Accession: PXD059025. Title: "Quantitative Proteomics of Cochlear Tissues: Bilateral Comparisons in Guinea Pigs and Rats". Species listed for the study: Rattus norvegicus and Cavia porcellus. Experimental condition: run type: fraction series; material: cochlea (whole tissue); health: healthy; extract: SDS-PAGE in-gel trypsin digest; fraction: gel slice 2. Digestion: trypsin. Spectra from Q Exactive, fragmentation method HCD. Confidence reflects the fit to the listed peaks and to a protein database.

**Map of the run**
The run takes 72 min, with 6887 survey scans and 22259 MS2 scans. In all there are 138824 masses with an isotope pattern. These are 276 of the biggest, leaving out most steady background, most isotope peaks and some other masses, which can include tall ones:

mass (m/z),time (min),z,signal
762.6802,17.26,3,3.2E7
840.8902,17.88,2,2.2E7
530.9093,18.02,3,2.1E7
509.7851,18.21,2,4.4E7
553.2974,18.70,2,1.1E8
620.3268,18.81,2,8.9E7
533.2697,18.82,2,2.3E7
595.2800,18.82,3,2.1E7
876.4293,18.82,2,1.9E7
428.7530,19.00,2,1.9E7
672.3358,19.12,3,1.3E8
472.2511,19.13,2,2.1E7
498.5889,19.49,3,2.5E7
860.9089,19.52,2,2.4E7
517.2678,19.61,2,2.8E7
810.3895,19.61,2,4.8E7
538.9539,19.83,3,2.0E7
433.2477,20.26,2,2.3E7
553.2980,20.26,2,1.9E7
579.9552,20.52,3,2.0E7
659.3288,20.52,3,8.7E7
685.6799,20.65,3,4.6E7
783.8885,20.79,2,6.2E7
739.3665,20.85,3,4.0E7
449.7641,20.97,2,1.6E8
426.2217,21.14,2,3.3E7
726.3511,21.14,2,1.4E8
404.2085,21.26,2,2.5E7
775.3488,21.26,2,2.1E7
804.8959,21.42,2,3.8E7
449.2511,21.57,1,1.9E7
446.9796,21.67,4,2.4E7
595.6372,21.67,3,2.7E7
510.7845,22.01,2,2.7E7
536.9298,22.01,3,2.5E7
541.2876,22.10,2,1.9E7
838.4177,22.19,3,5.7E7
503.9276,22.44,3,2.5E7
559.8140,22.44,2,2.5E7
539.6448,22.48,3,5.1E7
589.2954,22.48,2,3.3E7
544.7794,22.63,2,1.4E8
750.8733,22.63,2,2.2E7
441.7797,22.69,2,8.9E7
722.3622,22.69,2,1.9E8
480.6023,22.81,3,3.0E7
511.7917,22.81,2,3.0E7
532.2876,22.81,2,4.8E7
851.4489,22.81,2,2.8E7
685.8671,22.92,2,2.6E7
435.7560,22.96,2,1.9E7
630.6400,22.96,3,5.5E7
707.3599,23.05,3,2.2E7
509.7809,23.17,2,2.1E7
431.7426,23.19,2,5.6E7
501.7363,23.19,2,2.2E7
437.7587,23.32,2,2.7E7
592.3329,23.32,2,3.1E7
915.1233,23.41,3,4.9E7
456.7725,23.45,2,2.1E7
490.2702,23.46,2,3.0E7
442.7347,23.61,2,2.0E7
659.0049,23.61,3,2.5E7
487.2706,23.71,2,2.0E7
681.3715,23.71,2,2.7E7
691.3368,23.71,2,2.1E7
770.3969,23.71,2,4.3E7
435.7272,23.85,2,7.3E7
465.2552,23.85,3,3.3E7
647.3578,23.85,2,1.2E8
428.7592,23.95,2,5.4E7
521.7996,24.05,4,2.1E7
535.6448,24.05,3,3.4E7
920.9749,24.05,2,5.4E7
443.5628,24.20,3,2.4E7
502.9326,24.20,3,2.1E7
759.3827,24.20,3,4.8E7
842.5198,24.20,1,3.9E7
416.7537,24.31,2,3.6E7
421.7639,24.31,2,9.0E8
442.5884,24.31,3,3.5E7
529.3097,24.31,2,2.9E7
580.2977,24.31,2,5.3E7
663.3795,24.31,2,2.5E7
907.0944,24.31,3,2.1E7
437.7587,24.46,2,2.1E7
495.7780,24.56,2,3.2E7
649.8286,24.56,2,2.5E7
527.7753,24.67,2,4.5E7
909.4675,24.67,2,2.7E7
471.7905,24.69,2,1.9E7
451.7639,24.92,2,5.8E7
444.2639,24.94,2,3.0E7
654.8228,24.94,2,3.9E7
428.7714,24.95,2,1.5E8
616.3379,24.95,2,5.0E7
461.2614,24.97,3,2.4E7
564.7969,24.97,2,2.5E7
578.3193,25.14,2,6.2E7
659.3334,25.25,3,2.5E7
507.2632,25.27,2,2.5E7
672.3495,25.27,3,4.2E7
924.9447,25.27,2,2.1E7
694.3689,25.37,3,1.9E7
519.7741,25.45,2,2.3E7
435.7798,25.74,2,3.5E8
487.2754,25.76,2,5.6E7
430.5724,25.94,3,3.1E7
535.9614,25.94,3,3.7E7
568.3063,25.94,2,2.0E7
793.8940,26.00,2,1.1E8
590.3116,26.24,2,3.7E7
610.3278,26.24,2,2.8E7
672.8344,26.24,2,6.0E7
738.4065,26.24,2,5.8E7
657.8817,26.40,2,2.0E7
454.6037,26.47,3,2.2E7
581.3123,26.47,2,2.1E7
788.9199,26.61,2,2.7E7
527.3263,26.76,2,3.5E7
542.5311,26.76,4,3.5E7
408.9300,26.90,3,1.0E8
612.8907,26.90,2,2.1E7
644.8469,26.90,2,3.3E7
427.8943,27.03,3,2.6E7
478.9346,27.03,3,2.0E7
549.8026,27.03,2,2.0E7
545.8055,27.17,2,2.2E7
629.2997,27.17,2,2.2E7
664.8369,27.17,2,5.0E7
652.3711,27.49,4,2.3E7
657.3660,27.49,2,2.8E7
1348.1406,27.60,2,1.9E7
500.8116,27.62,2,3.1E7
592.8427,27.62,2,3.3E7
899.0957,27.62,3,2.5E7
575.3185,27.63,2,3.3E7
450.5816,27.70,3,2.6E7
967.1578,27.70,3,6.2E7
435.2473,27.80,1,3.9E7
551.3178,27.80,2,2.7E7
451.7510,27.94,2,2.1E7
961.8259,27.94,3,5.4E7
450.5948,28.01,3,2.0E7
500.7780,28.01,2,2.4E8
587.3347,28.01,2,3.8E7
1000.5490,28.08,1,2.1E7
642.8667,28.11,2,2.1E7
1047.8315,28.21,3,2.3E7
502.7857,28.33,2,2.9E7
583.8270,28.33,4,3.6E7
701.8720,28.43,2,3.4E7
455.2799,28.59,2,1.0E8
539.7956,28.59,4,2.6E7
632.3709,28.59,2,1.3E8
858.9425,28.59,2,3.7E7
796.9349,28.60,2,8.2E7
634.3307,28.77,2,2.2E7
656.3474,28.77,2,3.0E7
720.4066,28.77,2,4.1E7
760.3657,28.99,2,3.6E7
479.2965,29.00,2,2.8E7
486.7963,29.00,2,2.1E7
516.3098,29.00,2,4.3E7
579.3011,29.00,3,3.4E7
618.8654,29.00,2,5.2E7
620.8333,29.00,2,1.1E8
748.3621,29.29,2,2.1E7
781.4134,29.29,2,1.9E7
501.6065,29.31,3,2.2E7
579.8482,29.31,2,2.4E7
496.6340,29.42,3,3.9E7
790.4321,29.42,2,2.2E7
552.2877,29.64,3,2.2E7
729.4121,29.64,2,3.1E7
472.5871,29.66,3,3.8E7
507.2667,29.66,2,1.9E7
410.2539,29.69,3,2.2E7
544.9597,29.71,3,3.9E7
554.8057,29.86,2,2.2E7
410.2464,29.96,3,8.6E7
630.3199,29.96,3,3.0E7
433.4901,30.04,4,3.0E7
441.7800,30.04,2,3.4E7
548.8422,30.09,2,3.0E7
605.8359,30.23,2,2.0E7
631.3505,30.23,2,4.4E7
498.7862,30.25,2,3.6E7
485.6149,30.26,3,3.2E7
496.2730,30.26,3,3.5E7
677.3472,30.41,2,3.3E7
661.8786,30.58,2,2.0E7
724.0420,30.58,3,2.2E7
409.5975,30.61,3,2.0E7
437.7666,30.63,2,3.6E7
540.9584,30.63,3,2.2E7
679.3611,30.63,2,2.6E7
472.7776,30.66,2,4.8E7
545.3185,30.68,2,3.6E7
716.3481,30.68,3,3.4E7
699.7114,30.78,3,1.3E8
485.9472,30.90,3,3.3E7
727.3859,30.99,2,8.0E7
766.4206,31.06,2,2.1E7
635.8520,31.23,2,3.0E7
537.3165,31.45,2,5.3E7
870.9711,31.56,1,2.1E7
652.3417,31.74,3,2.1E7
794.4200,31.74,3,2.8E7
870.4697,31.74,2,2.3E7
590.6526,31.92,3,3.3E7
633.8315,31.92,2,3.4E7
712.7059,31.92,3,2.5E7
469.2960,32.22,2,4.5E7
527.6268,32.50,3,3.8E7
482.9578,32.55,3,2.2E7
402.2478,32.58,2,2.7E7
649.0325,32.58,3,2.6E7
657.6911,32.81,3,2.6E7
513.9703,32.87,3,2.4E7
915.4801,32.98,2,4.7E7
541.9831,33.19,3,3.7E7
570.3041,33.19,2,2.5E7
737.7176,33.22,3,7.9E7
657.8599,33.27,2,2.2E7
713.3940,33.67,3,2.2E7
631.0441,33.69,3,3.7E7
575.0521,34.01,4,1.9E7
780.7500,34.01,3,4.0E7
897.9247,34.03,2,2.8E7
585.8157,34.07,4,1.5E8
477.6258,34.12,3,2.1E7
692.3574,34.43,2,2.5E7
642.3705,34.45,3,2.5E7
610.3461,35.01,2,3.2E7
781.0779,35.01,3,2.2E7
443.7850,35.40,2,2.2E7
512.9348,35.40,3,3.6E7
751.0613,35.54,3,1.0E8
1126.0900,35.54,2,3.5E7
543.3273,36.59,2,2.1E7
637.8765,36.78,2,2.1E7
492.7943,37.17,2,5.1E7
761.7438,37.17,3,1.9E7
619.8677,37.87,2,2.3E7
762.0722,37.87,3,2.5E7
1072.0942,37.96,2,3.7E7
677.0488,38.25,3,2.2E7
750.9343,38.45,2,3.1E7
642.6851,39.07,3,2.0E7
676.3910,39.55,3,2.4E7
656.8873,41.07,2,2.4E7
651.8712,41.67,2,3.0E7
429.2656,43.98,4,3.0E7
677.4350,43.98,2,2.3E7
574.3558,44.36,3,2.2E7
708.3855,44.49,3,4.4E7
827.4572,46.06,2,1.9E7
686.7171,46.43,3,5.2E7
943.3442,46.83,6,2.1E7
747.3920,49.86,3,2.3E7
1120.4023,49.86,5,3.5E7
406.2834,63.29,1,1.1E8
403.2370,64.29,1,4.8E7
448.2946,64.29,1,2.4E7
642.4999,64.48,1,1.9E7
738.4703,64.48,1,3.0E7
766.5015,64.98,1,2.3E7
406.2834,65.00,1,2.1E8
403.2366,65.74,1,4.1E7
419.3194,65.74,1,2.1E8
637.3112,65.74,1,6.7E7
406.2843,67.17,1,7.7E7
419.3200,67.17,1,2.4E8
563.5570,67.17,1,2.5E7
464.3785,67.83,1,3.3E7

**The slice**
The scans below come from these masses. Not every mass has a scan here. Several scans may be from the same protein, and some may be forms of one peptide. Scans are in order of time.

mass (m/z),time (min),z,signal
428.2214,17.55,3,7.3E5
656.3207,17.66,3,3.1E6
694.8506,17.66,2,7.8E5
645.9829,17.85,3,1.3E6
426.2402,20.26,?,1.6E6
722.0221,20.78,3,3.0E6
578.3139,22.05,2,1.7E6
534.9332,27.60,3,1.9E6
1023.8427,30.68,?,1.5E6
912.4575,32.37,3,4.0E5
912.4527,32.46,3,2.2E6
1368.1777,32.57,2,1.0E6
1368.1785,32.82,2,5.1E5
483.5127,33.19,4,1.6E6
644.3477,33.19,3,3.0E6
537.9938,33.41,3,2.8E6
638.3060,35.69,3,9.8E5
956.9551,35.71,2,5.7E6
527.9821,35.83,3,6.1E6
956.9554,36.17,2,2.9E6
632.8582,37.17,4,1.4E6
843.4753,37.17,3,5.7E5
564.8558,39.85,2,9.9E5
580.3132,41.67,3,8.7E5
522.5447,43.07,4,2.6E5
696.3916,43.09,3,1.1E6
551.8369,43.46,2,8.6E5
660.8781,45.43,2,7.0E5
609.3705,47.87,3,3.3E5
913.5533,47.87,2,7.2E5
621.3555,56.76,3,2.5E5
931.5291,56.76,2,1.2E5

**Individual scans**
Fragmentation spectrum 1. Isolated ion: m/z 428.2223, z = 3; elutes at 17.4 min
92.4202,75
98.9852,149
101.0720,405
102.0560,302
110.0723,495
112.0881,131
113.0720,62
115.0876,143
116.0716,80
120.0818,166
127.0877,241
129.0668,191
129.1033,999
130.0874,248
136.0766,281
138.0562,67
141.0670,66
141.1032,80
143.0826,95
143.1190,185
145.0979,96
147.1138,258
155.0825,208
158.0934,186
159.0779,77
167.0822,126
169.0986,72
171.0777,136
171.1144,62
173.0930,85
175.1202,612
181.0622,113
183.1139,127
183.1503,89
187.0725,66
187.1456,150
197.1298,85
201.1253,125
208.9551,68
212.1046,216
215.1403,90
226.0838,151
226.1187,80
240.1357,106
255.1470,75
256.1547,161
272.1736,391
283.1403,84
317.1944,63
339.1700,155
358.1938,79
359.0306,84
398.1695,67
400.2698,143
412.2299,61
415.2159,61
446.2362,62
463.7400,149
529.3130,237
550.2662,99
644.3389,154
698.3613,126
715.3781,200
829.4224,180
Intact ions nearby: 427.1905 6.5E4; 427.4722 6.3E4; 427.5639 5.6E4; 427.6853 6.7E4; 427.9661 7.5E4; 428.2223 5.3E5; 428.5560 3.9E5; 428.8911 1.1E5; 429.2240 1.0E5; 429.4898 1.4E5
Annotated peaks:
y1	175.1202
y2	272.1736
y3	400.2698
y4	529.3130
y5	644.3389
y6	715.3781
y6++	358.1938
y7	829.4224
y7++	415.2159
y8++	463.7400
y1-NH3	158.0934
y2-NH3	255.1470
y4-H2O++	256.1547
b2-H2O	226.0838
b3-H2O	339.1700
b5-H2O	550.2662
a1	101.0720
int PNA	283.1403
int PNAD	398.1695
imm(E)	102.0560
imm(R-NH3)	112.0881
Call: QDLPNADEKPR (prob. 99%)
Protein: Heat shock protein 105 kDa (Hsph1, Q66HA8)

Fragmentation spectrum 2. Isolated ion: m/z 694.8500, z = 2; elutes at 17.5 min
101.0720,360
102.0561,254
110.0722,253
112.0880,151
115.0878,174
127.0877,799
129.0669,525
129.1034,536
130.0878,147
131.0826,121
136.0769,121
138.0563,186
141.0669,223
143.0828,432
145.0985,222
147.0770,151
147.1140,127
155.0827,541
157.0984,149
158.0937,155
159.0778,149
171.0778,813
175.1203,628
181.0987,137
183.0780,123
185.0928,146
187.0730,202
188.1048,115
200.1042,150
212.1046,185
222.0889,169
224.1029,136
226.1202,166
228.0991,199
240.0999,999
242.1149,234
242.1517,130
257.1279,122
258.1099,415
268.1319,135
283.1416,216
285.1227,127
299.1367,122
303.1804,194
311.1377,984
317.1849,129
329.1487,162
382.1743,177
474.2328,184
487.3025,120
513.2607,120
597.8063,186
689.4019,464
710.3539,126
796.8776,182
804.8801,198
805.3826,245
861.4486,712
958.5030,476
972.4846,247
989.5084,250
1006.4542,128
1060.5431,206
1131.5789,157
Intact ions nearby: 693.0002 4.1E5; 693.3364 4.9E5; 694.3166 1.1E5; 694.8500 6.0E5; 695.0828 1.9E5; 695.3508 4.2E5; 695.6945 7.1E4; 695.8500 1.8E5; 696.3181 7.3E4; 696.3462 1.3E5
Annotated peaks:
y1	175.1203
y2	303.1804
y4	487.3025
y6	689.4019
y8	861.4486
y9	989.5084
y10	1060.5431
y11	1131.5789
b2	258.1099
b3	329.1487
y1-NH3	158.0937
y9-NH3	972.4846
b2-H2O	240.0999
b3-H2O	311.1377
b4-H2O	382.1743
a1	102.0561
int AQG	257.1279
imm(Q)	101.0720
imm(R-NH3)	112.0880
Call: EQAAQGDTTALQR (prob. 99%)
Protein: Utrophin (Utrn, G3V7L1)

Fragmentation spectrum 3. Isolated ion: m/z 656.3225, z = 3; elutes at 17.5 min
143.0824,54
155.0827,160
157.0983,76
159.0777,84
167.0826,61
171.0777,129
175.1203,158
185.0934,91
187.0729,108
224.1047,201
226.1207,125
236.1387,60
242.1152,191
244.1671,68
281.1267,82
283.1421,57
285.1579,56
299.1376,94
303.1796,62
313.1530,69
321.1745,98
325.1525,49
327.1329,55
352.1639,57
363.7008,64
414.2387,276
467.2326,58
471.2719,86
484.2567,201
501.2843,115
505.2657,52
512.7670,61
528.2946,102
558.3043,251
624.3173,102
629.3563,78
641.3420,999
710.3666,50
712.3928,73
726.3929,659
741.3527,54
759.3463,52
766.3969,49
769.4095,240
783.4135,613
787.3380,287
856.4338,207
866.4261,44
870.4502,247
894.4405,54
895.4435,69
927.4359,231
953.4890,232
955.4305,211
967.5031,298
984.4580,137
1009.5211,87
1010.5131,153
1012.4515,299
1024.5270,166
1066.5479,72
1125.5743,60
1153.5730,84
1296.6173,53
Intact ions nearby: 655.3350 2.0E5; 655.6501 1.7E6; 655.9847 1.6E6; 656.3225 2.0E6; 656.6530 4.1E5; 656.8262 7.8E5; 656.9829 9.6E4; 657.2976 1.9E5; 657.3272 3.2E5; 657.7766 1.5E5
Annotated peaks:
y1	175.1203
Call: FQGNPGEPGEPGVSGPMGPR (prob. 55%)
Protein: a variant or close relative of Collagen alpha-1(II) chain (Col2a1, P05539), if the peptide is right

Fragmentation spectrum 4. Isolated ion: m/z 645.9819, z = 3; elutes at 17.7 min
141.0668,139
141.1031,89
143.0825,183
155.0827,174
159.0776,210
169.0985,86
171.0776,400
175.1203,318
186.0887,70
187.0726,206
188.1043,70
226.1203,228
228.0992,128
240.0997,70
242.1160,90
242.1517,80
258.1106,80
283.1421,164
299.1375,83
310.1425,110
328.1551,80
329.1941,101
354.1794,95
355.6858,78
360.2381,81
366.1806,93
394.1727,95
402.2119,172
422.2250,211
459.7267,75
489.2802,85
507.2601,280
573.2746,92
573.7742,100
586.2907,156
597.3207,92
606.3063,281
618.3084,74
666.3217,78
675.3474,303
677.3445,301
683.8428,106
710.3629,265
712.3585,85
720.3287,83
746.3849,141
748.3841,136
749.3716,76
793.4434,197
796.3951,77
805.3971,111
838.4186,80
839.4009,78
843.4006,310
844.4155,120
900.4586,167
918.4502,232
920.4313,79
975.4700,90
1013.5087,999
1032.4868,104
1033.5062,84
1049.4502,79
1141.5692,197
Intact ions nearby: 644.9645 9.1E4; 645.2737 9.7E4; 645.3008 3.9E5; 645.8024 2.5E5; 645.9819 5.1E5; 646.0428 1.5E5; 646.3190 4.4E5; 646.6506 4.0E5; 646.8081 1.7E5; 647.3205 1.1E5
Annotated peaks:
y1	175.1203
y3	360.2381
y4	489.2802
y6	675.3474
y7	746.3849
y8++	422.2250
y9	900.4586
y10	1013.5087
y10++	507.2601
y12	1141.5692
y14++	683.8428
y15++	712.3585
y17++	796.3951
b2	187.0726
a2	159.0776
int GPA	226.1203
int AGE-H2O	240.0997
int GAP[Oxidation]	242.1160
int AGE	258.1106
int GPQ	283.1421
int GAP[Oxidation]G	299.1375
int AGPQ	354.1794
Call: GETGPAGPQGAP[Oxidation]GPAGEEGKR (prob. 90%)
Protein: Collagen alpha-1(II) chain (Col2a1, P05539)

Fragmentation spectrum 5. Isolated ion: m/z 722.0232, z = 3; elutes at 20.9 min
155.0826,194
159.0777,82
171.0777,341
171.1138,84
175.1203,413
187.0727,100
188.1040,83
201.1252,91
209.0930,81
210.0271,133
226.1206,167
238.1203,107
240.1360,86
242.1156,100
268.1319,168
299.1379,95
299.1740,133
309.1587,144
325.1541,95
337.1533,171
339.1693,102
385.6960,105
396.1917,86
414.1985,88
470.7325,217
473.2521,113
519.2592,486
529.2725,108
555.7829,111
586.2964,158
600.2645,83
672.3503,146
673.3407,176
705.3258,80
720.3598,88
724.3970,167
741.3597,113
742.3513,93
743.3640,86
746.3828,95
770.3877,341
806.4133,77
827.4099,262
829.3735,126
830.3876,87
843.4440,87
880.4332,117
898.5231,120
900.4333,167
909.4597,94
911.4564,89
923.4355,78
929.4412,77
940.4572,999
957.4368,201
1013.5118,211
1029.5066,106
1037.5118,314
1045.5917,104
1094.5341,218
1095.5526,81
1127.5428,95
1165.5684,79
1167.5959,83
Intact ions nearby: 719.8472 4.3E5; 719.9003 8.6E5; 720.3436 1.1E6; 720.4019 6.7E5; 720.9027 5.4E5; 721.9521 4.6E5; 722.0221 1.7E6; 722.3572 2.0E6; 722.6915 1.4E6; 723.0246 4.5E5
Annotated peaks:
y1	175.1203
y5	529.2725
y6	586.2964
y8	770.3877
y8++	385.6960
y9	827.4099
y10	940.4572
y10++	470.7325
y11	1037.5118
y11++	519.2592
y12	1094.5341
y13	1165.5684
b2	171.1138
b13	1127.5428
y10-NH3	923.4355
int GP	155.0826
int TG	159.0777
int P[Oxidation]G	171.0777
int GE	187.0727
int AGP	226.1206
int GPS	242.1156
int GPP[Oxidation]	268.1319
int GPSG	299.1379
int P[Oxidation]GK	299.1740
int GPP[Oxidation]G	325.1541
int AGPP[Oxidation]	339.1693
int P[Oxidation]GKDGE	600.2645
Call: GLP[Oxidation]GKDGETGAAGPP[Oxidation]GPSGPAGER (prob. 25%)
Protein: Collagen alpha-1(II) chain (Col2a1, P05539), if the peptide is right

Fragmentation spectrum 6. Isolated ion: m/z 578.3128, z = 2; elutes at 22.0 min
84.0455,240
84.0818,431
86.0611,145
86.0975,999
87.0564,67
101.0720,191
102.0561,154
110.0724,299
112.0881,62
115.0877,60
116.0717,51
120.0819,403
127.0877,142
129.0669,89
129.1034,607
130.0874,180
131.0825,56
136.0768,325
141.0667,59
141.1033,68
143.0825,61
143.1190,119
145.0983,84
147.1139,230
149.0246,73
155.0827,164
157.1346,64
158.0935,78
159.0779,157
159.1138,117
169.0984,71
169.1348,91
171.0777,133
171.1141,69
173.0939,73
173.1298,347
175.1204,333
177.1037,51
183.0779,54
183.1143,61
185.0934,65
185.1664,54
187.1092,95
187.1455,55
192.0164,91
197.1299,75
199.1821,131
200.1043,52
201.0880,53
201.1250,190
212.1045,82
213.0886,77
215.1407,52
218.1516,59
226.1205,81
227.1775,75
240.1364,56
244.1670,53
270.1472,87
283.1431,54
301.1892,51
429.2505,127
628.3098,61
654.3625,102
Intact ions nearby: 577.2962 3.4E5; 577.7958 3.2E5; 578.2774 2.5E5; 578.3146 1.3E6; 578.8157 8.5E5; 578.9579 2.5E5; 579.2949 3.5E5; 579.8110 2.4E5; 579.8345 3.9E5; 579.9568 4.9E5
Annotated peaks:
y1	147.1139
y2	218.1516
y4	429.2505
y7	654.3625
b2	201.1250
y1-H2O	129.1034
y1-NH3	130.0874
b2-H2O	183.1143
b3-H2O	270.1472
a2	173.1298
int PGA	226.1205
int APN	283.1431
imm(K-NH3)	84.0818
imm(L/I)	86.0975
imm(N)	87.0564
Call: SLSVDPGAPNAK (prob. 90%)
Protein: Talin 2 (Tln2, D3ZA84)

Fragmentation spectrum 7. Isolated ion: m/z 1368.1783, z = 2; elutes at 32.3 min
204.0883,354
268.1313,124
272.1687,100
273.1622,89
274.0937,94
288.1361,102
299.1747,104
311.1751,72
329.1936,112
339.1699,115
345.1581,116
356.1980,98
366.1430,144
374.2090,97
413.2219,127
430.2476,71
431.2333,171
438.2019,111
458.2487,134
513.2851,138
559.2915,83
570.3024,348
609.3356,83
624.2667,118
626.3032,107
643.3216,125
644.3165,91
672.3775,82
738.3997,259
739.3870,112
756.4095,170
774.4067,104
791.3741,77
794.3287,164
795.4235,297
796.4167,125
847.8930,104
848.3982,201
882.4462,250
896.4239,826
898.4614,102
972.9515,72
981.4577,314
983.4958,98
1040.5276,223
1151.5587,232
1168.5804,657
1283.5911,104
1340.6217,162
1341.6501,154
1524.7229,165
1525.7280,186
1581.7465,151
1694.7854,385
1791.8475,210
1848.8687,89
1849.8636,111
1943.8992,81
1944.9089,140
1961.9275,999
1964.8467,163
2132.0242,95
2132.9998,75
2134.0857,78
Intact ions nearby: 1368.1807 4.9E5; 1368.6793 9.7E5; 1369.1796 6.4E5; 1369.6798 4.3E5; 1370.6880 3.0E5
Annotated peaks:
y2	272.1687
y3	329.1936
y5	513.2851
y6	570.3024
y8	738.3997
y9	795.4235
y10	882.4462
y11	983.4958
y12	1040.5276
y13	1168.5804
y14	1283.5911
y15	1340.6217
y17	1524.7229
y18	1581.7465
y18++	791.3741
y19	1694.7854
y19++	847.8930
y20	1791.8475
y20++	896.4239
y21	1848.8687
y22	1961.9275
y22++	981.4577
y24	2132.0242
b8	774.4067
y13-NH3	1151.5587
y22-H2O	1943.8992
y22-NH3	1944.9089
y22-NH3++	972.9515
b3-H2O	288.1361
b4-H2O	345.1581
b5-H2O	458.2487
b7-H2O	643.3216
b7-NH3	644.3165
b8-H2O	756.4095
int P[Oxidation]GP	268.1313
int GLQ	299.1747
int PSGP	339.1699
int GLQG	356.1980
int P[Oxidation]GPP[Oxidation]G	438.2019
y19++ M+1	848.3982
y17 M+1	1525.7280
y21 M+1	1849.8636
Call: GFTGLQGLP[Oxidation]GPP[Oxidation]GPSGDQGTSGPAGPSGPR (prob. 90%)
Protein: Collagen alpha-1(II) chain (Col2a1, P05539)

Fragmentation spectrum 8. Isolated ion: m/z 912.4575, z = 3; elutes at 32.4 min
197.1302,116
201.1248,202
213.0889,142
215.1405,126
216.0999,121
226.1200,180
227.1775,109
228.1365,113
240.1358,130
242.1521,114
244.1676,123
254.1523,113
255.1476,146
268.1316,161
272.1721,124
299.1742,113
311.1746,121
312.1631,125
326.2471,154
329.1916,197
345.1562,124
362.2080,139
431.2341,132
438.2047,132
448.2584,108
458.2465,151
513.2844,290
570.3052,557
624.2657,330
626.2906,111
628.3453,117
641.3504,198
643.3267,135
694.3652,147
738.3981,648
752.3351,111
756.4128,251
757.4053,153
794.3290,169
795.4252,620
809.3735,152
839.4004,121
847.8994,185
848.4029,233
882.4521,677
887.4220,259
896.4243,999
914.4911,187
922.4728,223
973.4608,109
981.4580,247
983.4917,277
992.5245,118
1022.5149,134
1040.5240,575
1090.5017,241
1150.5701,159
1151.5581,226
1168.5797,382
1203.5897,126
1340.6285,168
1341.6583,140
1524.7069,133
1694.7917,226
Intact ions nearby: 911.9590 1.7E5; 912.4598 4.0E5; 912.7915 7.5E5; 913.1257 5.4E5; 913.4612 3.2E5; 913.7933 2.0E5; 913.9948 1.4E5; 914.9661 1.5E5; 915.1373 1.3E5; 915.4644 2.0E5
The same neutral mass as scan 7, at another charge and at about the same time. Recurring here: scan 7's y12, y13, y15, y17, y19, y19++, y20++ and y22++.
Annotated peaks:
y2	272.1721
y3	329.1916
y5	513.2844
y6	570.3052
y7	641.3504
y8	738.3981
y9	795.4252
y10	882.4521
y11	983.4917
y12	1040.5240
y13	1168.5797
y15	1340.6285
y17	1524.7069
y19	1694.7917
y19++	847.8994
y20++	896.4243
y22++	981.4580
y2-NH3	255.1476
y12-H2O	1022.5149
y13-H2O	1150.5701
y13-NH3	1151.5581
y20-H2O++	887.4220
b4-H2O	345.1562
b5-H2O	458.2465
b7-H2O	643.3267
b8-H2O	756.4128
b8-NH3	757.4053
int GPA	226.1200
int LQ	242.1521
int P[Oxidation]GP	268.1316
int GLQ	299.1742
int P[Oxidation]GPP[Oxidation]G	438.2047
y19++ M+1	848.4029
Call: GFTGLQGLP[Oxidation]GPP[Oxidation]GPSGDQGTSGPAGPSGPR (prob. 70%)
Protein: Collagen alpha-1(II) chain (Col2a1, P05539), if the peptide is right

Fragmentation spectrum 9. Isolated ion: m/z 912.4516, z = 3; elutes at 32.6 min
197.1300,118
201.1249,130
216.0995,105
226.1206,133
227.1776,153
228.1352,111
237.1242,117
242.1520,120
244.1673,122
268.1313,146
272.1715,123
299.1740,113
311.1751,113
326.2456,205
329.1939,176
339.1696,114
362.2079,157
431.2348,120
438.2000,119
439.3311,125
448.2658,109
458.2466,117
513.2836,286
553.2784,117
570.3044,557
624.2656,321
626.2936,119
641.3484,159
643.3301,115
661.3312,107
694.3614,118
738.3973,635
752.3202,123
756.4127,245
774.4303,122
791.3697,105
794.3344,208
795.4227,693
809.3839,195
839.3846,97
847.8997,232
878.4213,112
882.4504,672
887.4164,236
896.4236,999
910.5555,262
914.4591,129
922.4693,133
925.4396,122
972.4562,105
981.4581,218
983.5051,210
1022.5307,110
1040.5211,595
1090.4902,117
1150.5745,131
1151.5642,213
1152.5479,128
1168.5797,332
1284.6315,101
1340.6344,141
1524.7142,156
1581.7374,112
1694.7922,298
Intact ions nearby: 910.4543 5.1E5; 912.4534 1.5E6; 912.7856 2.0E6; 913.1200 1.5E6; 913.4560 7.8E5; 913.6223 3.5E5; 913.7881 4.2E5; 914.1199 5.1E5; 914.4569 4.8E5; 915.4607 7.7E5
The same neutral mass as scan 7, in a different charge state and at about the same time. The peaks in common include scan 7's y15, y17, y18, y18++, y19, y19++, y20++ and y22++.
Annotated peaks:
y2	272.1715
y3	329.1939
y5	513.2836
y6	570.3044
y7	641.3484
y8	738.3973
y9	795.4227
y10	882.4504
y11	983.5051
y12	1040.5211
y13	1168.5797
y15	1340.6344
y17	1524.7142
y18	1581.7374
y18++	791.3697
y19	1694.7922
y19++	847.8997
y20++	896.4236
y22++	981.4581
b7	661.3312
b8	774.4303
y6-NH3	553.2784
y13-H2O	1150.5745
y13-NH3	1151.5642
y19-NH3++	839.3846
y20-H2O++	887.4164
y22-H2O++	972.4562
b5-H2O	458.2466
b7-H2O	643.3301
b8-H2O	756.4127
int GPA	226.1206
int LQ	242.1520
int P[Oxidation]GP	268.1313
int GLQ	299.1740
int PSGP	339.1696
int P[Oxidation]GPP[Oxidation]G	438.2000
Call: GFTGLQGLP[Oxidation]GPP[Oxidation]GPSGDQGTSGPAGPSGPR (prob. 75%)
Protein: Collagen alpha-1(II) chain (Col2a1, P05539), if the peptide is right

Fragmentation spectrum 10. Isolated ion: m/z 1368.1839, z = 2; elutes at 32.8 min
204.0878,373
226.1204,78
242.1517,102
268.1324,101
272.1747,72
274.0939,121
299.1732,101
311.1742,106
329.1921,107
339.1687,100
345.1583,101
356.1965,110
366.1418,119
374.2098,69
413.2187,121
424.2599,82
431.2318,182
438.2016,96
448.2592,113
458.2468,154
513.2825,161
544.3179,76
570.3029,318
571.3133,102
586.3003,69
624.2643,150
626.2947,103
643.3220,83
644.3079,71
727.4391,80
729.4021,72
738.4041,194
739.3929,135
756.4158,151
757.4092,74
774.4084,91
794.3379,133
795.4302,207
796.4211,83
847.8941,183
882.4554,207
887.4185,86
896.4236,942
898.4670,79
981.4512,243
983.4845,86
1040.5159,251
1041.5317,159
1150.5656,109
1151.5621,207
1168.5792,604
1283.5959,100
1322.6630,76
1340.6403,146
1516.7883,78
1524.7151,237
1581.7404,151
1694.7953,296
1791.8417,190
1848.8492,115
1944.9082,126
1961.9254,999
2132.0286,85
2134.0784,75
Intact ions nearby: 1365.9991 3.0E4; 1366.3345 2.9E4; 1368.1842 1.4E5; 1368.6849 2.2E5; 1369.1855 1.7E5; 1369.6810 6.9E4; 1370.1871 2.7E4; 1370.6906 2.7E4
Same precursor as scan 7 and at about the same time. The peaks in common include that scan's y19, y19++, y20, y20++, y21, y22, y22++ and y24.
Annotated peaks:
y2	272.1747
y3	329.1921
y5	513.2825
y6	570.3029
y8	738.4041
y9	795.4302
y10	882.4554
y11	983.4845
y12	1040.5159
y13	1168.5792
y14	1283.5959
y15	1340.6403
y17	1524.7151
y18	1581.7404
y19	1694.7953
y19++	847.8941
y20	1791.8417
y20++	896.4236
y21	1848.8492
y22	1961.9254
y22++	981.4512
y24	2132.0286
b8	774.4084
b11	1041.5317
y13-H2O	1150.5656
y13-NH3	1151.5621
y20-H2O++	887.4185
y22-NH3	1944.9082
b4-H2O	345.1583
b5-H2O	458.2468
b6-H2O	586.3003
b7-H2O	643.3220
b7-NH3	644.3079
b8-H2O	756.4158
int GPA	226.1204
int LQ	242.1517
int P[Oxidation]GP	268.1324
int GLQ	299.1732
int PSGP	339.1687
int GLQG	356.1965
int P[Oxidation]GPP[Oxidation]G	438.2016
Call: GFTGLQGLP[Oxidation]GPP[Oxidation]GPSGDQGTSGPAGPSGPR (prob. 90%)
Protein: Collagen alpha-1(II) chain (Col2a1, P05539)

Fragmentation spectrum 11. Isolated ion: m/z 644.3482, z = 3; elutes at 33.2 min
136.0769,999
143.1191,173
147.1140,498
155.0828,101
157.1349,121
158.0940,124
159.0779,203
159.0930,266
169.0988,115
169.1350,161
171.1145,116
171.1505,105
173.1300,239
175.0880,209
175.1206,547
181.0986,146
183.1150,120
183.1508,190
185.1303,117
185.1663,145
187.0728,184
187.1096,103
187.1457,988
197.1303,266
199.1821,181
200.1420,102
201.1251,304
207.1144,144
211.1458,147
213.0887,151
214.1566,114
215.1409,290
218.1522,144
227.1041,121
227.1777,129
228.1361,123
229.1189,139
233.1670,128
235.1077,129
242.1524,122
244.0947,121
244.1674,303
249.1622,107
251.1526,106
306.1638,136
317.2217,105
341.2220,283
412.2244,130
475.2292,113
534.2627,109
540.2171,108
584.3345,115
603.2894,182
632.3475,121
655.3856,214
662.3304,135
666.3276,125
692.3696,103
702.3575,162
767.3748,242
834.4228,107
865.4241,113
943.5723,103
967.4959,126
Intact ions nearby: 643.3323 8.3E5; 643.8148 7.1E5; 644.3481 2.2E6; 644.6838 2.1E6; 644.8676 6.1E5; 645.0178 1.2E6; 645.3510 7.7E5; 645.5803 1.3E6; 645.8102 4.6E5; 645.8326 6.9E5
Annotated peaks:
y1	147.1140
y2	218.1522
y3	317.2217
y8	943.5723
y10++	584.3345
y12++	692.3696
b2	215.1409
y2-H2O	200.1420
y2-NH3	201.1251
b2-H2O	197.1303
a2	187.1457
imm(W)	159.0930
Call: TIFWTDSHLDRIEVAK (prob. 90%)
Protein: Nidogen 1 (Nid1, F1LM84)

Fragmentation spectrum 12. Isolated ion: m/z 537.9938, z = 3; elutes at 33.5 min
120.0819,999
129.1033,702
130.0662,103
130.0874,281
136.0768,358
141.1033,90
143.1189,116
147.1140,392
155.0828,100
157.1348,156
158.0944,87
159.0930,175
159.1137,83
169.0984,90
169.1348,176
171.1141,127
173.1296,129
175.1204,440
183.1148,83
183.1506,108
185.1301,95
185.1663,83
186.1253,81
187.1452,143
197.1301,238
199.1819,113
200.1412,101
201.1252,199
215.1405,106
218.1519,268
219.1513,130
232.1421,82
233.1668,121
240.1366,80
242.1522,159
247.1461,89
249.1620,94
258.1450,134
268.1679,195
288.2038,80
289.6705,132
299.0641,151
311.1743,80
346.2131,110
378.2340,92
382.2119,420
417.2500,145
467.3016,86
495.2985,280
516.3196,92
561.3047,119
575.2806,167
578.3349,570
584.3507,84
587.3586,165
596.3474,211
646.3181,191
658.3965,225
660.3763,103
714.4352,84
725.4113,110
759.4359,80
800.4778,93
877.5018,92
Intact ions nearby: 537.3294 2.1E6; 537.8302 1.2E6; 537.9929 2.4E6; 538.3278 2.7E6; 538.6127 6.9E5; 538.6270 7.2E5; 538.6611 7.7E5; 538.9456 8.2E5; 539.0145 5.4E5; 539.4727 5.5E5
Annotated peaks:
y1	147.1140
y3	346.2131
y4	417.2500
y5	516.3196
y6	587.3586
y7	658.3965
b6	584.3507
y1-H2O	129.1033
y1-NH3	130.0874
y2-NH3	258.1450
Call: TSKPGLLASVAAVAAQK (prob. 98%)
Protein: Aldehyde oxidase 3 (Aox3, Q5QE80)

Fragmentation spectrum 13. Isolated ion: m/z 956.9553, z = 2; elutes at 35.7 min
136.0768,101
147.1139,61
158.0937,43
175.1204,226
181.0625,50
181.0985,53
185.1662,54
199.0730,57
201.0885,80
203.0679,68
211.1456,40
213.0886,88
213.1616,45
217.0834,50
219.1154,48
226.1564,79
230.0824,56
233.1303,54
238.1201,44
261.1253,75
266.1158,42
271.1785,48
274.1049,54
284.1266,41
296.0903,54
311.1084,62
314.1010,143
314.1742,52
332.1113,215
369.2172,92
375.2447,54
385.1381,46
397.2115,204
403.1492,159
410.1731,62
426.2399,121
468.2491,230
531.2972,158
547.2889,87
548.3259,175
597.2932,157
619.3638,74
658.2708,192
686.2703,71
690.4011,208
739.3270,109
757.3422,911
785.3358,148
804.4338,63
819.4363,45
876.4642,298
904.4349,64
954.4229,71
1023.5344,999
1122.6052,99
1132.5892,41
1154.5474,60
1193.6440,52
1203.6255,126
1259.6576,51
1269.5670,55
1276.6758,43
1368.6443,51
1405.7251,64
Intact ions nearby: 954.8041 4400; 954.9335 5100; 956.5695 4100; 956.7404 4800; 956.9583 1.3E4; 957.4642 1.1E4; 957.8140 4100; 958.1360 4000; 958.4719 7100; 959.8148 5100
Annotated peaks:
y1	175.1204
y4	548.3259
y5	619.3638
y6	690.4011
y7	819.4363
y8	876.4642
y9	1023.5344
y10	1122.6052
y11	1193.6440
y1-NH3	158.0937
y2-NH3	271.1785
y4-NH3	531.2972
int ADS	274.1049
int DSE-H2O	314.1010
int DSE	332.1113
int ADSE	403.1492
imm(Y)	136.0768
Call: [Acetyl]-SGADSEMAVFGEAAPYLR (prob. 99%)
Protein: Myosin-2 (Myh2, H0V2N7, Cavia porcellus)

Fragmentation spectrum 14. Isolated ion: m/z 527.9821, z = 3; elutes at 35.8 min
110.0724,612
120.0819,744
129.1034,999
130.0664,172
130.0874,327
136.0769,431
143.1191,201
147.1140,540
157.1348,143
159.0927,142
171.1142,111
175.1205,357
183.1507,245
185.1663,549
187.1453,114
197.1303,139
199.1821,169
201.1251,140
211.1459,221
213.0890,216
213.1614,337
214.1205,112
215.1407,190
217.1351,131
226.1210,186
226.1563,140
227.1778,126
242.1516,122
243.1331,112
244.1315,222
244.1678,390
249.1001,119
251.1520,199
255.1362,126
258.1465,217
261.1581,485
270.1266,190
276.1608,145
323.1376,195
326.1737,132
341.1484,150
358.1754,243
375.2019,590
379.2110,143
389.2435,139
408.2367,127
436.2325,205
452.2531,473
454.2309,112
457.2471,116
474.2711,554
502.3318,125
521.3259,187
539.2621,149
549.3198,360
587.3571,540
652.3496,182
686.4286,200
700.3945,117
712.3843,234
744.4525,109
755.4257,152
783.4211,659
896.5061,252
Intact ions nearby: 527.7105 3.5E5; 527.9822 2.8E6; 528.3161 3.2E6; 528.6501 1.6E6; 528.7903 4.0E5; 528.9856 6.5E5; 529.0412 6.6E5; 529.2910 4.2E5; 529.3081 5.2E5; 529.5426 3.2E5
Annotated peaks:
y1	147.1140
y2	261.1581
y3	375.2019
y4	474.2711
y5	587.3571
y6	686.4286
b2	171.1142
b4	436.2325
b5	549.3198
b6	712.3843
b7	783.4211
b8	896.5061
y1-H2O	129.1034
y1-NH3	130.0874
y2-NH3	244.1315
y3-NH3	358.1754
y4-NH3	457.2471
a2	143.1191
a4	408.2367
a5	521.3259
a7	755.4257
int LV-CO	185.1663
int LV	213.1614
int VN	214.1205
int LQ	242.1516
int HL	251.1520
int LQH	379.2110
imm(H)	110.0724
imm(Y)	136.0769
Call: GLQHLYALVLVNNK (prob. 99%)
Protein: Biglycan (Bgn, P47853)

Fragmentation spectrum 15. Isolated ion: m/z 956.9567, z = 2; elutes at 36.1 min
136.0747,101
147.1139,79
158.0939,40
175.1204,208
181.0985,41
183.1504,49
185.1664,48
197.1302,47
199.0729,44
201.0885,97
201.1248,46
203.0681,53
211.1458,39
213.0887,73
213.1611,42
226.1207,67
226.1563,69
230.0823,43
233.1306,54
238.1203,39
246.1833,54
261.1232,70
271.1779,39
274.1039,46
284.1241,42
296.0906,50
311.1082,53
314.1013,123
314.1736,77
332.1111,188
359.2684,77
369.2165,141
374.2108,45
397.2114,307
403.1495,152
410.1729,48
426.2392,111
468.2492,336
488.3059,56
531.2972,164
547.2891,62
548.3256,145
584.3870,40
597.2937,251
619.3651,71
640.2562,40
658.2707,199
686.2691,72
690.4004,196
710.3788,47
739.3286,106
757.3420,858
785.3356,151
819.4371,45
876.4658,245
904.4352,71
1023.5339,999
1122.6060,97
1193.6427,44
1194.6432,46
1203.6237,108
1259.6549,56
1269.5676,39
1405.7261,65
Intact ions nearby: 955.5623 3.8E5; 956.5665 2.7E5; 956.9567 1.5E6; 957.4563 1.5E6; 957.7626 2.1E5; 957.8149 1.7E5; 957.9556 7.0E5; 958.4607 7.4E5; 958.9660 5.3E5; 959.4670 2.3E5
Same precursor as scan 13 and at about the same time. Shared peaks include that scan's y4, y5, y6, y7, y8, y9, y10 and y11.
Annotated peaks:
y1	175.1204
y4	548.3256
y5	619.3651
y6	690.4004
y7	819.4371
y8	876.4658
y9	1023.5339
y10	1122.6060
y11	1193.6427
y1-NH3	158.0939
y2-NH3	271.1779
y4-NH3	531.2972
int ADS	274.1039
int DSE-H2O	314.1013
int DSE	332.1111
int PYL	374.2108
int ADSE	403.1495
imm(Y)	136.0747
y11 M+1	1194.6432
Call: [Acetyl]-SGADSEMAVFGEAAPYLR (prob. 99%)
Protein: Myosin-2 (Myh2, H0V2N7, Cavia porcellus)

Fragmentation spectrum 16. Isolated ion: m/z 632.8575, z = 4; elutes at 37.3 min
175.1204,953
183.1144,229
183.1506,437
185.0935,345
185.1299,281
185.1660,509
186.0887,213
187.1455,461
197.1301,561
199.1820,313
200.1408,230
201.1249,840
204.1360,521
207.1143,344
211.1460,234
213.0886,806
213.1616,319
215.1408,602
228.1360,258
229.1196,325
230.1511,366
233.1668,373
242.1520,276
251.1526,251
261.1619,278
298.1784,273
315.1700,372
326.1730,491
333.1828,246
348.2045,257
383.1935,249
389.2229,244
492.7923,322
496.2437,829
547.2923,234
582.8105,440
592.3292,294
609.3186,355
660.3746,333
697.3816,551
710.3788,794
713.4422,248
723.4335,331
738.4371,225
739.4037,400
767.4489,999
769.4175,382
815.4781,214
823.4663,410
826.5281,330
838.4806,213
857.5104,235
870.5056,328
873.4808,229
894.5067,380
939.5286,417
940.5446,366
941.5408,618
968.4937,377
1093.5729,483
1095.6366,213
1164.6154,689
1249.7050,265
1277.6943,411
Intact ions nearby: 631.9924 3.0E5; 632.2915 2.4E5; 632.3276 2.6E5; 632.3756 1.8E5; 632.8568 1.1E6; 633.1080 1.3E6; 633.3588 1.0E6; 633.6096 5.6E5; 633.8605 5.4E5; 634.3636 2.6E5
Annotated peaks:
y2	204.1360
y3	333.1828
y4	496.2437
y5	609.3186
y6	710.3788
y7	823.4663
y8	894.5067
b2	230.1511
b13++	697.3816
y3-H2O	315.1700
Call: TKPVTGNLRPEEALQALTIYEGK (prob. 90%)
Protein: Cytoplasmic dynein 1 heavy chain 1 (Dync1h1, P38650)

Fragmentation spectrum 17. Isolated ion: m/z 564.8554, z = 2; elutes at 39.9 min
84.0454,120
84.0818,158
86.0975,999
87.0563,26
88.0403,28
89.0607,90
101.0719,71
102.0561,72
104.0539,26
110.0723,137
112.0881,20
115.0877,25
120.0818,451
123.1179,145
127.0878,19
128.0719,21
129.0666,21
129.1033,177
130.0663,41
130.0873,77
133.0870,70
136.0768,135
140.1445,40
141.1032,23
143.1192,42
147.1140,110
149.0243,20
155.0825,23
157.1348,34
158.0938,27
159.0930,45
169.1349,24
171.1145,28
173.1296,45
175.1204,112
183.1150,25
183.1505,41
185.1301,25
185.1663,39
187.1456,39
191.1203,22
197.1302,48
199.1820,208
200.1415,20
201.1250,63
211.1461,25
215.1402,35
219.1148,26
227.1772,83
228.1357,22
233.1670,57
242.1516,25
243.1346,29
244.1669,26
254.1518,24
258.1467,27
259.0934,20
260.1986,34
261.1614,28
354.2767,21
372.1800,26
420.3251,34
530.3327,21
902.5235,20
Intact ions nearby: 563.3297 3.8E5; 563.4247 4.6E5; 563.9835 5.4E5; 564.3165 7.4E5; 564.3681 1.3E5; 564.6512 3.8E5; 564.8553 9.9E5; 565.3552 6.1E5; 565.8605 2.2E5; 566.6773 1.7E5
Annotated peaks:
y1	147.1140
y2	260.1986
y8	902.5235
b2	227.1772
y1-H2O	129.1033
y1-NH3	130.0873
a2	199.1820
imm(E-H2O)	84.0454
imm(K-NH3)	84.0818
imm(L/I)	86.0975
imm(E)	102.0561
Call: LLASLEELIK (prob. 90%)
Protein: Utrophin (Utrn, G3V7L1)

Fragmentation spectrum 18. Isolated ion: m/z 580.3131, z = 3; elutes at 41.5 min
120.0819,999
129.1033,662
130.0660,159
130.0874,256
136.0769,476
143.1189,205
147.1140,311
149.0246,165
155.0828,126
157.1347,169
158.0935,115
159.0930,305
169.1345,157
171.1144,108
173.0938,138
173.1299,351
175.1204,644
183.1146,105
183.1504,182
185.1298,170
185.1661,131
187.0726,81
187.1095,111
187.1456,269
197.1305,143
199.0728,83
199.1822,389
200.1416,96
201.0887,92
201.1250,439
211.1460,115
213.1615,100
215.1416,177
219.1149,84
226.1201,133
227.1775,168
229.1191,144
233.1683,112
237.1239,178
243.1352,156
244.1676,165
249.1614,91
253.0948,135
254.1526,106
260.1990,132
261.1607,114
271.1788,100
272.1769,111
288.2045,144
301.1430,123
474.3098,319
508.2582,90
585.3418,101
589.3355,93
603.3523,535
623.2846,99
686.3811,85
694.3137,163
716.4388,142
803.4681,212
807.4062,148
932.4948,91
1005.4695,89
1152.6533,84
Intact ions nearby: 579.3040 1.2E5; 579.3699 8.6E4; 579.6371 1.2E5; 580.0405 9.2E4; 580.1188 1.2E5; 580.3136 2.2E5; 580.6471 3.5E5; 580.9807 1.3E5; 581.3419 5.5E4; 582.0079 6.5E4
Annotated peaks:
y1	175.1204
y2	288.2045
y4	474.3098
y5	603.3523
y6	716.4388
y7	803.4681
b2	201.0887
b5	508.2582
b6	623.2846
b7	694.3137
b8	807.4062
y1-NH3	158.0935
y2-NH3	271.1788
y5-H2O	585.3418
b10-H2O	1005.4695
a2	173.0938
Call: AEAVHDALESLESVLR (prob. 99%)
Protein: Utrophin (Utrn, G3V7L1)

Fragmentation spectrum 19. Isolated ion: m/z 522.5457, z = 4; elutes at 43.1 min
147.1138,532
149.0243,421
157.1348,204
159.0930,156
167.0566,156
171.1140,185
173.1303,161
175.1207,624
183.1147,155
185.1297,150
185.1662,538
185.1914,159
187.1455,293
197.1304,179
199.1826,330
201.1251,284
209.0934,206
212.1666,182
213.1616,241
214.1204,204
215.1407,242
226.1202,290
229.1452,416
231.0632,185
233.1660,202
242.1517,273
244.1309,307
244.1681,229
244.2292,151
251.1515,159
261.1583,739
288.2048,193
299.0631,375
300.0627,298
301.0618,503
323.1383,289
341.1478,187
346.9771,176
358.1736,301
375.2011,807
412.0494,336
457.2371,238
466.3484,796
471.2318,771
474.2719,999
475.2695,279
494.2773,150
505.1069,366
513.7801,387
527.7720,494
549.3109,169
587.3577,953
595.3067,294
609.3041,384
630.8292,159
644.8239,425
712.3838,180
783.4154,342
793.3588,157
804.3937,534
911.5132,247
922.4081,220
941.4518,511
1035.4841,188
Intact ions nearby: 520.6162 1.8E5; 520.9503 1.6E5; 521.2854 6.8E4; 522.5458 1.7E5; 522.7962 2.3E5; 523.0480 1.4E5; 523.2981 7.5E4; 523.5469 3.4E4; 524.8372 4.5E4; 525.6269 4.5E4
Relative to scan 14, this peptide measures about 505.23 Da heavier. The peaks in common include scan 14's y1, y2, y3, y4 and y5. Moved by the same mass: scan 14's b4 to 941.4518 (b8 here).
Annotated peaks:
y1	147.1138
y2	261.1583
y3	375.2011
y4	474.2719
y5	587.3577
b2	231.0632
b7	804.3937
b8	941.4518
b8++	471.2318
b9++	527.7720
b10++	609.3041
b11++	644.8239
y2-NH3	244.1309
y3-NH3	358.1736
y4-NH3	457.2371
Call: DDFKGLQHLYALVLVNNK (prob. 99%)
Protein: Biglycan (Bgn, P47853)

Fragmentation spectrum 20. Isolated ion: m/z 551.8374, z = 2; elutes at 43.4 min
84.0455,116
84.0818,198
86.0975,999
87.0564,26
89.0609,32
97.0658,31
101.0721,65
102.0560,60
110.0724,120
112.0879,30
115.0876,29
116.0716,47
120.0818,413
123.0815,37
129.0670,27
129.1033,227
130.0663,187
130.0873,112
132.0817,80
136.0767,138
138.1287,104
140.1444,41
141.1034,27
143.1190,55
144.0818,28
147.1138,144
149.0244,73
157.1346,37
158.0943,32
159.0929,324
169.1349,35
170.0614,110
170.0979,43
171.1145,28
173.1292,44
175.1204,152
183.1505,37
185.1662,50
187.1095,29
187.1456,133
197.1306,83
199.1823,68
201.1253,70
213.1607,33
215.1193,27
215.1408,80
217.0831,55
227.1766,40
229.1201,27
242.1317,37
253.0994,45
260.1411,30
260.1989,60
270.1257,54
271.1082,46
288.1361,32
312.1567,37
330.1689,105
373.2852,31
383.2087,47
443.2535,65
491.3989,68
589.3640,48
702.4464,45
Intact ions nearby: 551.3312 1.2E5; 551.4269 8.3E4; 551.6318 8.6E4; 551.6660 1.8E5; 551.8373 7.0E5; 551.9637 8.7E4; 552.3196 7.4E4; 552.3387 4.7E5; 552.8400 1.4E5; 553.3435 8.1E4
Annotated peaks:
y1	147.1138
y2	260.1989
y3	373.2852
y5	589.3640
y6	702.4464
b2	288.1361
y1-H2O	129.1033
y1-NH3	130.0873
b2-H2O	270.1257
b3-H2O	383.2087
a2	260.1411
int ISE-H2O	312.1567
int ISE	330.1689
int IISE	443.2535
imm(E-H2O)	84.0455
imm(K-NH3)	84.0818
imm(L/I)	86.0975
imm(E)	102.0560
imm(W)	159.0929
Call: WTIISELLK (prob. 99%)
Protein: NADH-ubiquinone oxidoreductase chain 2 (ND2, Q06QH5)

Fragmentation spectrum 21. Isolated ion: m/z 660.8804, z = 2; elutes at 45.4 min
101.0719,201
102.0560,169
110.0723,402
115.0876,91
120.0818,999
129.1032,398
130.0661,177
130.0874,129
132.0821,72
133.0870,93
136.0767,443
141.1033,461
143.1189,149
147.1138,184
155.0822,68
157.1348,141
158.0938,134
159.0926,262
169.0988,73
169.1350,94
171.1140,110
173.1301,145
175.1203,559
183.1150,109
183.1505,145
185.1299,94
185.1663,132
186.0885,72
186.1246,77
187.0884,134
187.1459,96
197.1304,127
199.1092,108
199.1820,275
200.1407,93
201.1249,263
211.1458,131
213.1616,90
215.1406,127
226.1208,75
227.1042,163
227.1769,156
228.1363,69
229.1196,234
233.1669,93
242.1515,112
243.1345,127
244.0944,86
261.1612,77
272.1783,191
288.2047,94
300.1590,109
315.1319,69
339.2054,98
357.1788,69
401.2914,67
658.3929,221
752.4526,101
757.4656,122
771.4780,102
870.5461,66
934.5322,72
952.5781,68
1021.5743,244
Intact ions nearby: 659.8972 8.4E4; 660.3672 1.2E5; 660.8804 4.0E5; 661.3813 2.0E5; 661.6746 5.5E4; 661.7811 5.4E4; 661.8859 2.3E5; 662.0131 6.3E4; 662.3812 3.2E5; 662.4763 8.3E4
Annotated peaks:
y1	175.1203
y2	288.2047
y3	401.2914
y5	658.3929
y6	771.4780
y8	1021.5743
y1-NH3	158.0938
a2	272.1783
imm(Q)	101.0719
imm(E)	102.0560
imm(Y)	136.0767
imm(W)	159.0926
Call: LWSYLQELLR (prob. 99%)
Protein: Spectrin beta chain (LOC314251, A6HCB4)

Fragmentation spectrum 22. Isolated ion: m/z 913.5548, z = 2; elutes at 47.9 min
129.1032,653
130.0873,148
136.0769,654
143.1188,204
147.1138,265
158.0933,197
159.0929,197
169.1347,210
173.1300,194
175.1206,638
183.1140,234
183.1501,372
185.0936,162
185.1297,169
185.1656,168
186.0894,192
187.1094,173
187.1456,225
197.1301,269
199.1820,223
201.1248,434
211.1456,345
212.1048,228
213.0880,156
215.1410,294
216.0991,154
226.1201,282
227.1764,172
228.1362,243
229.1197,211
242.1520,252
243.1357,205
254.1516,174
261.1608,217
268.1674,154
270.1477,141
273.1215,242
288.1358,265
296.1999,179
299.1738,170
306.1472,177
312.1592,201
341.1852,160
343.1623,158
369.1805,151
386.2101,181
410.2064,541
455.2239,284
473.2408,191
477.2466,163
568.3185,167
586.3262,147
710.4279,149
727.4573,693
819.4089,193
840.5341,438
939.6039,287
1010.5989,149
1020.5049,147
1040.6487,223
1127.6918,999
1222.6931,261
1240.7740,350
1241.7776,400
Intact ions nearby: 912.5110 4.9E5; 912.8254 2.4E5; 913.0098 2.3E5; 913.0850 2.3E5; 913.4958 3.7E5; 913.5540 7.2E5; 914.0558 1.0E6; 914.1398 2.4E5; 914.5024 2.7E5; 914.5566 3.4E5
Annotated peaks:
y1	175.1206
y6	727.4573
y7	840.5341
y8	939.6039
y9	1040.6487
y10	1127.6918
y11	1240.7740
b2	201.1248
b6	586.3262
y1-NH3	158.0933
y6-NH3	710.4279
b2-H2O	183.1140
b3-H2O	296.1999
b6-H2O	568.3185
a2	173.1300
int SNA	273.1215
int NAI	299.1738
int LSNA	386.2101
y11 M+1	1241.7776
Call: LSLSNAISTVLPLTQLR (prob. 99%)
Protein: Cytoplasmic dynein 1 heavy chain 1 (Dync1h1, P38650)

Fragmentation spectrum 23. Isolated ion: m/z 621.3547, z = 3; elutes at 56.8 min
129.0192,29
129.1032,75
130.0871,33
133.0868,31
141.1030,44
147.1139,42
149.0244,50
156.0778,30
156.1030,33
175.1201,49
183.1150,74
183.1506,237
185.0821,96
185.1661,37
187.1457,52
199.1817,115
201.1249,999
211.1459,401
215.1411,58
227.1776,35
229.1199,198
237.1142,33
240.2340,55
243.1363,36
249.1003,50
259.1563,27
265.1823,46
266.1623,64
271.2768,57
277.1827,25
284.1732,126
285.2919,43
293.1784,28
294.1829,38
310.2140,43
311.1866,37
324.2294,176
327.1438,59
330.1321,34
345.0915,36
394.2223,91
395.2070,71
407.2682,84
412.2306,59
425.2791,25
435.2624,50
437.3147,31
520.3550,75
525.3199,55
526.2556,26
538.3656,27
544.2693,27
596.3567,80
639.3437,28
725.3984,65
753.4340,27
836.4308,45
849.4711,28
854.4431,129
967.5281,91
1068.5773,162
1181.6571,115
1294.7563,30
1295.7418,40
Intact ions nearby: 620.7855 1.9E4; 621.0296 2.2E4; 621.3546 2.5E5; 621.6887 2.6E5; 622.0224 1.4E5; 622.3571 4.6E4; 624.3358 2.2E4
Annotated peaks:
y1	147.1139
y2	284.1732
y3	412.2306
y4	525.3199
y5	596.3567
y6	725.3984
y7	854.4431
y8	967.5281
y9	1068.5773
y10	1181.6571
y11	1294.7563
b2	229.1199
y1-H2O	129.1032
y1-NH3	130.0871
y2-H2O	266.1623
y3-H2O	394.2223
y3-NH3	395.2070
y7-H2O	836.4308
b15-H2O++	849.4711
a2	201.1249
int PL-CO	183.1506
int LT-CO	187.1457
int LI-CO	199.1817
int PL	211.1459
int LT	215.1411
int LI	227.1776
int LE	243.1363
int PLI	324.2294
int EEA	330.1321
int PLIL	437.3147
int PLILT	538.3656
Call: DLEPLILTIEEAIQHK (prob. 99%)
Protein: Aldehyde oxidase 1 (Aox1, Q9Z0U5)

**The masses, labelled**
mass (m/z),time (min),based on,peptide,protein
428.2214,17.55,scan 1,QDLPNADEKPR,Hsph1
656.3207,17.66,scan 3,FQGNPGEPGEPGVSGPMGPR (uncertain),"a variant or close relative of Col2a1, if the peptide is right"
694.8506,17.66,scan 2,EQAAQGDTTALQR,Utrn
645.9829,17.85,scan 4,GETGPAGPQGAP[Oxidation]GPAGEEGKR,Col2a1
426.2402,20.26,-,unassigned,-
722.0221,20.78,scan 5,GLP[Oxidation]GKDGETGAAGPP[Oxidation]GPSGPAGER (only a guess),"Col2a1, if the peptide is right"
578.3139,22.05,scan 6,SLSVDPGAPNAK,Tln2
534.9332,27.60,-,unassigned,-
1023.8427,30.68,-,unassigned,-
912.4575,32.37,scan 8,GFTGLQGLP[Oxidation]GPP[Oxidation]GPSGDQGTSGPAGPSGPR (uncertain),"Col2a1, if the peptide is right"
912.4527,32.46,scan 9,GFTGLQGLP[Oxidation]GPP[Oxidation]GPSGDQGTSGPAGPSGPR (uncertain),"Col2a1, if the peptide is right"
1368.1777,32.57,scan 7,GFTGLQGLP[Oxidation]GPP[Oxidation]GPSGDQGTSGPAGPSGPR,Col2a1
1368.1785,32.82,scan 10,GFTGLQGLP[Oxidation]GPP[Oxidation]GPSGDQGTSGPAGPSGPR,Col2a1
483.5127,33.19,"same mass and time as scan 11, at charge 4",TIFWTDSHLDRIEVAK,Nid1
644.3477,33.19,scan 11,TIFWTDSHLDRIEVAK,Nid1
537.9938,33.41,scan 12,TSKPGLLASVAAVAAQK,Aox3
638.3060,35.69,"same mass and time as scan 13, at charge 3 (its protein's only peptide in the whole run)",[Acetyl]-SGADSEMAVFGEAAPYLR,Myh2 (rests on one peptide)
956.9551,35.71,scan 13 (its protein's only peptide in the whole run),[Acetyl]-SGADSEMAVFGEAAPYLR,Myh2 (rests on one peptide)
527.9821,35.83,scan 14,GLQHLYALVLVNNK,Bgn
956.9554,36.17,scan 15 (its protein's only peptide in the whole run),[Acetyl]-SGADSEMAVFGEAAPYLR,Myh2 (rests on one peptide)
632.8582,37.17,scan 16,TKPVTGNLRPEEALQALTIYEGK,Dync1h1
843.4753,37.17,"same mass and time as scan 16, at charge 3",TKPVTGNLRPEEALQALTIYEGK,Dync1h1
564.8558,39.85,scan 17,LLASLEELIK,Utrn
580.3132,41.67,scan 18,AEAVHDALESLESVLR,Utrn
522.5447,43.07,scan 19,DDFKGLQHLYALVLVNNK,Bgn
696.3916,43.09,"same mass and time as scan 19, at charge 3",DDFKGLQHLYALVLVNNK,Bgn
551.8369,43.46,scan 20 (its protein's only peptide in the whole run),WTIISELLK,ND2 (rests on one peptide)
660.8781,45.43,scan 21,LWSYLQELLR,Spectrin beta chain (A6HCB4)
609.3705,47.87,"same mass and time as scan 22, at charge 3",LSLSNAISTVLPLTQLR,Dync1h1
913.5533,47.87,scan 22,LSLSNAISTVLPLTQLR,Dync1h1
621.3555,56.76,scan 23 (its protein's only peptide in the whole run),DLEPLILTIEEAIQHK,Aox1 (rests on one peptide)
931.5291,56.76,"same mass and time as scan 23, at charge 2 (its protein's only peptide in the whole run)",DLEPLILTIEEAIQHK,Aox1 (rests on one peptide)

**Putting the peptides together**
- Scans 2, 17 and 18: 3 peptides of Utrophin (Utrn, G3V7L1). These scans cover residues 1042-1054, 1266-1281 and 2551-2560 of its 3419 residues.
- Scans 4, 7 and 10: 2 peptides of Collagen alpha-1(II) chain (Col2a1, P05539). These scans cover residues 403-423 and 1066-1095 of its 1419 residues. Scans 3, 5, 8 and 9 may belong here too.
- Scans 14 and 19: 2 peptides of Biglycan (Bgn, P47853). These scans cover residues 109-126 of its 369 residues.
- Scans 16 and 22: 2 peptides of Cytoplasmic dynein 1 heavy chain 1 (Dync1h1, P38650). These scans cover residues 1262-1284 and 4573-4589 of its 4644 residues.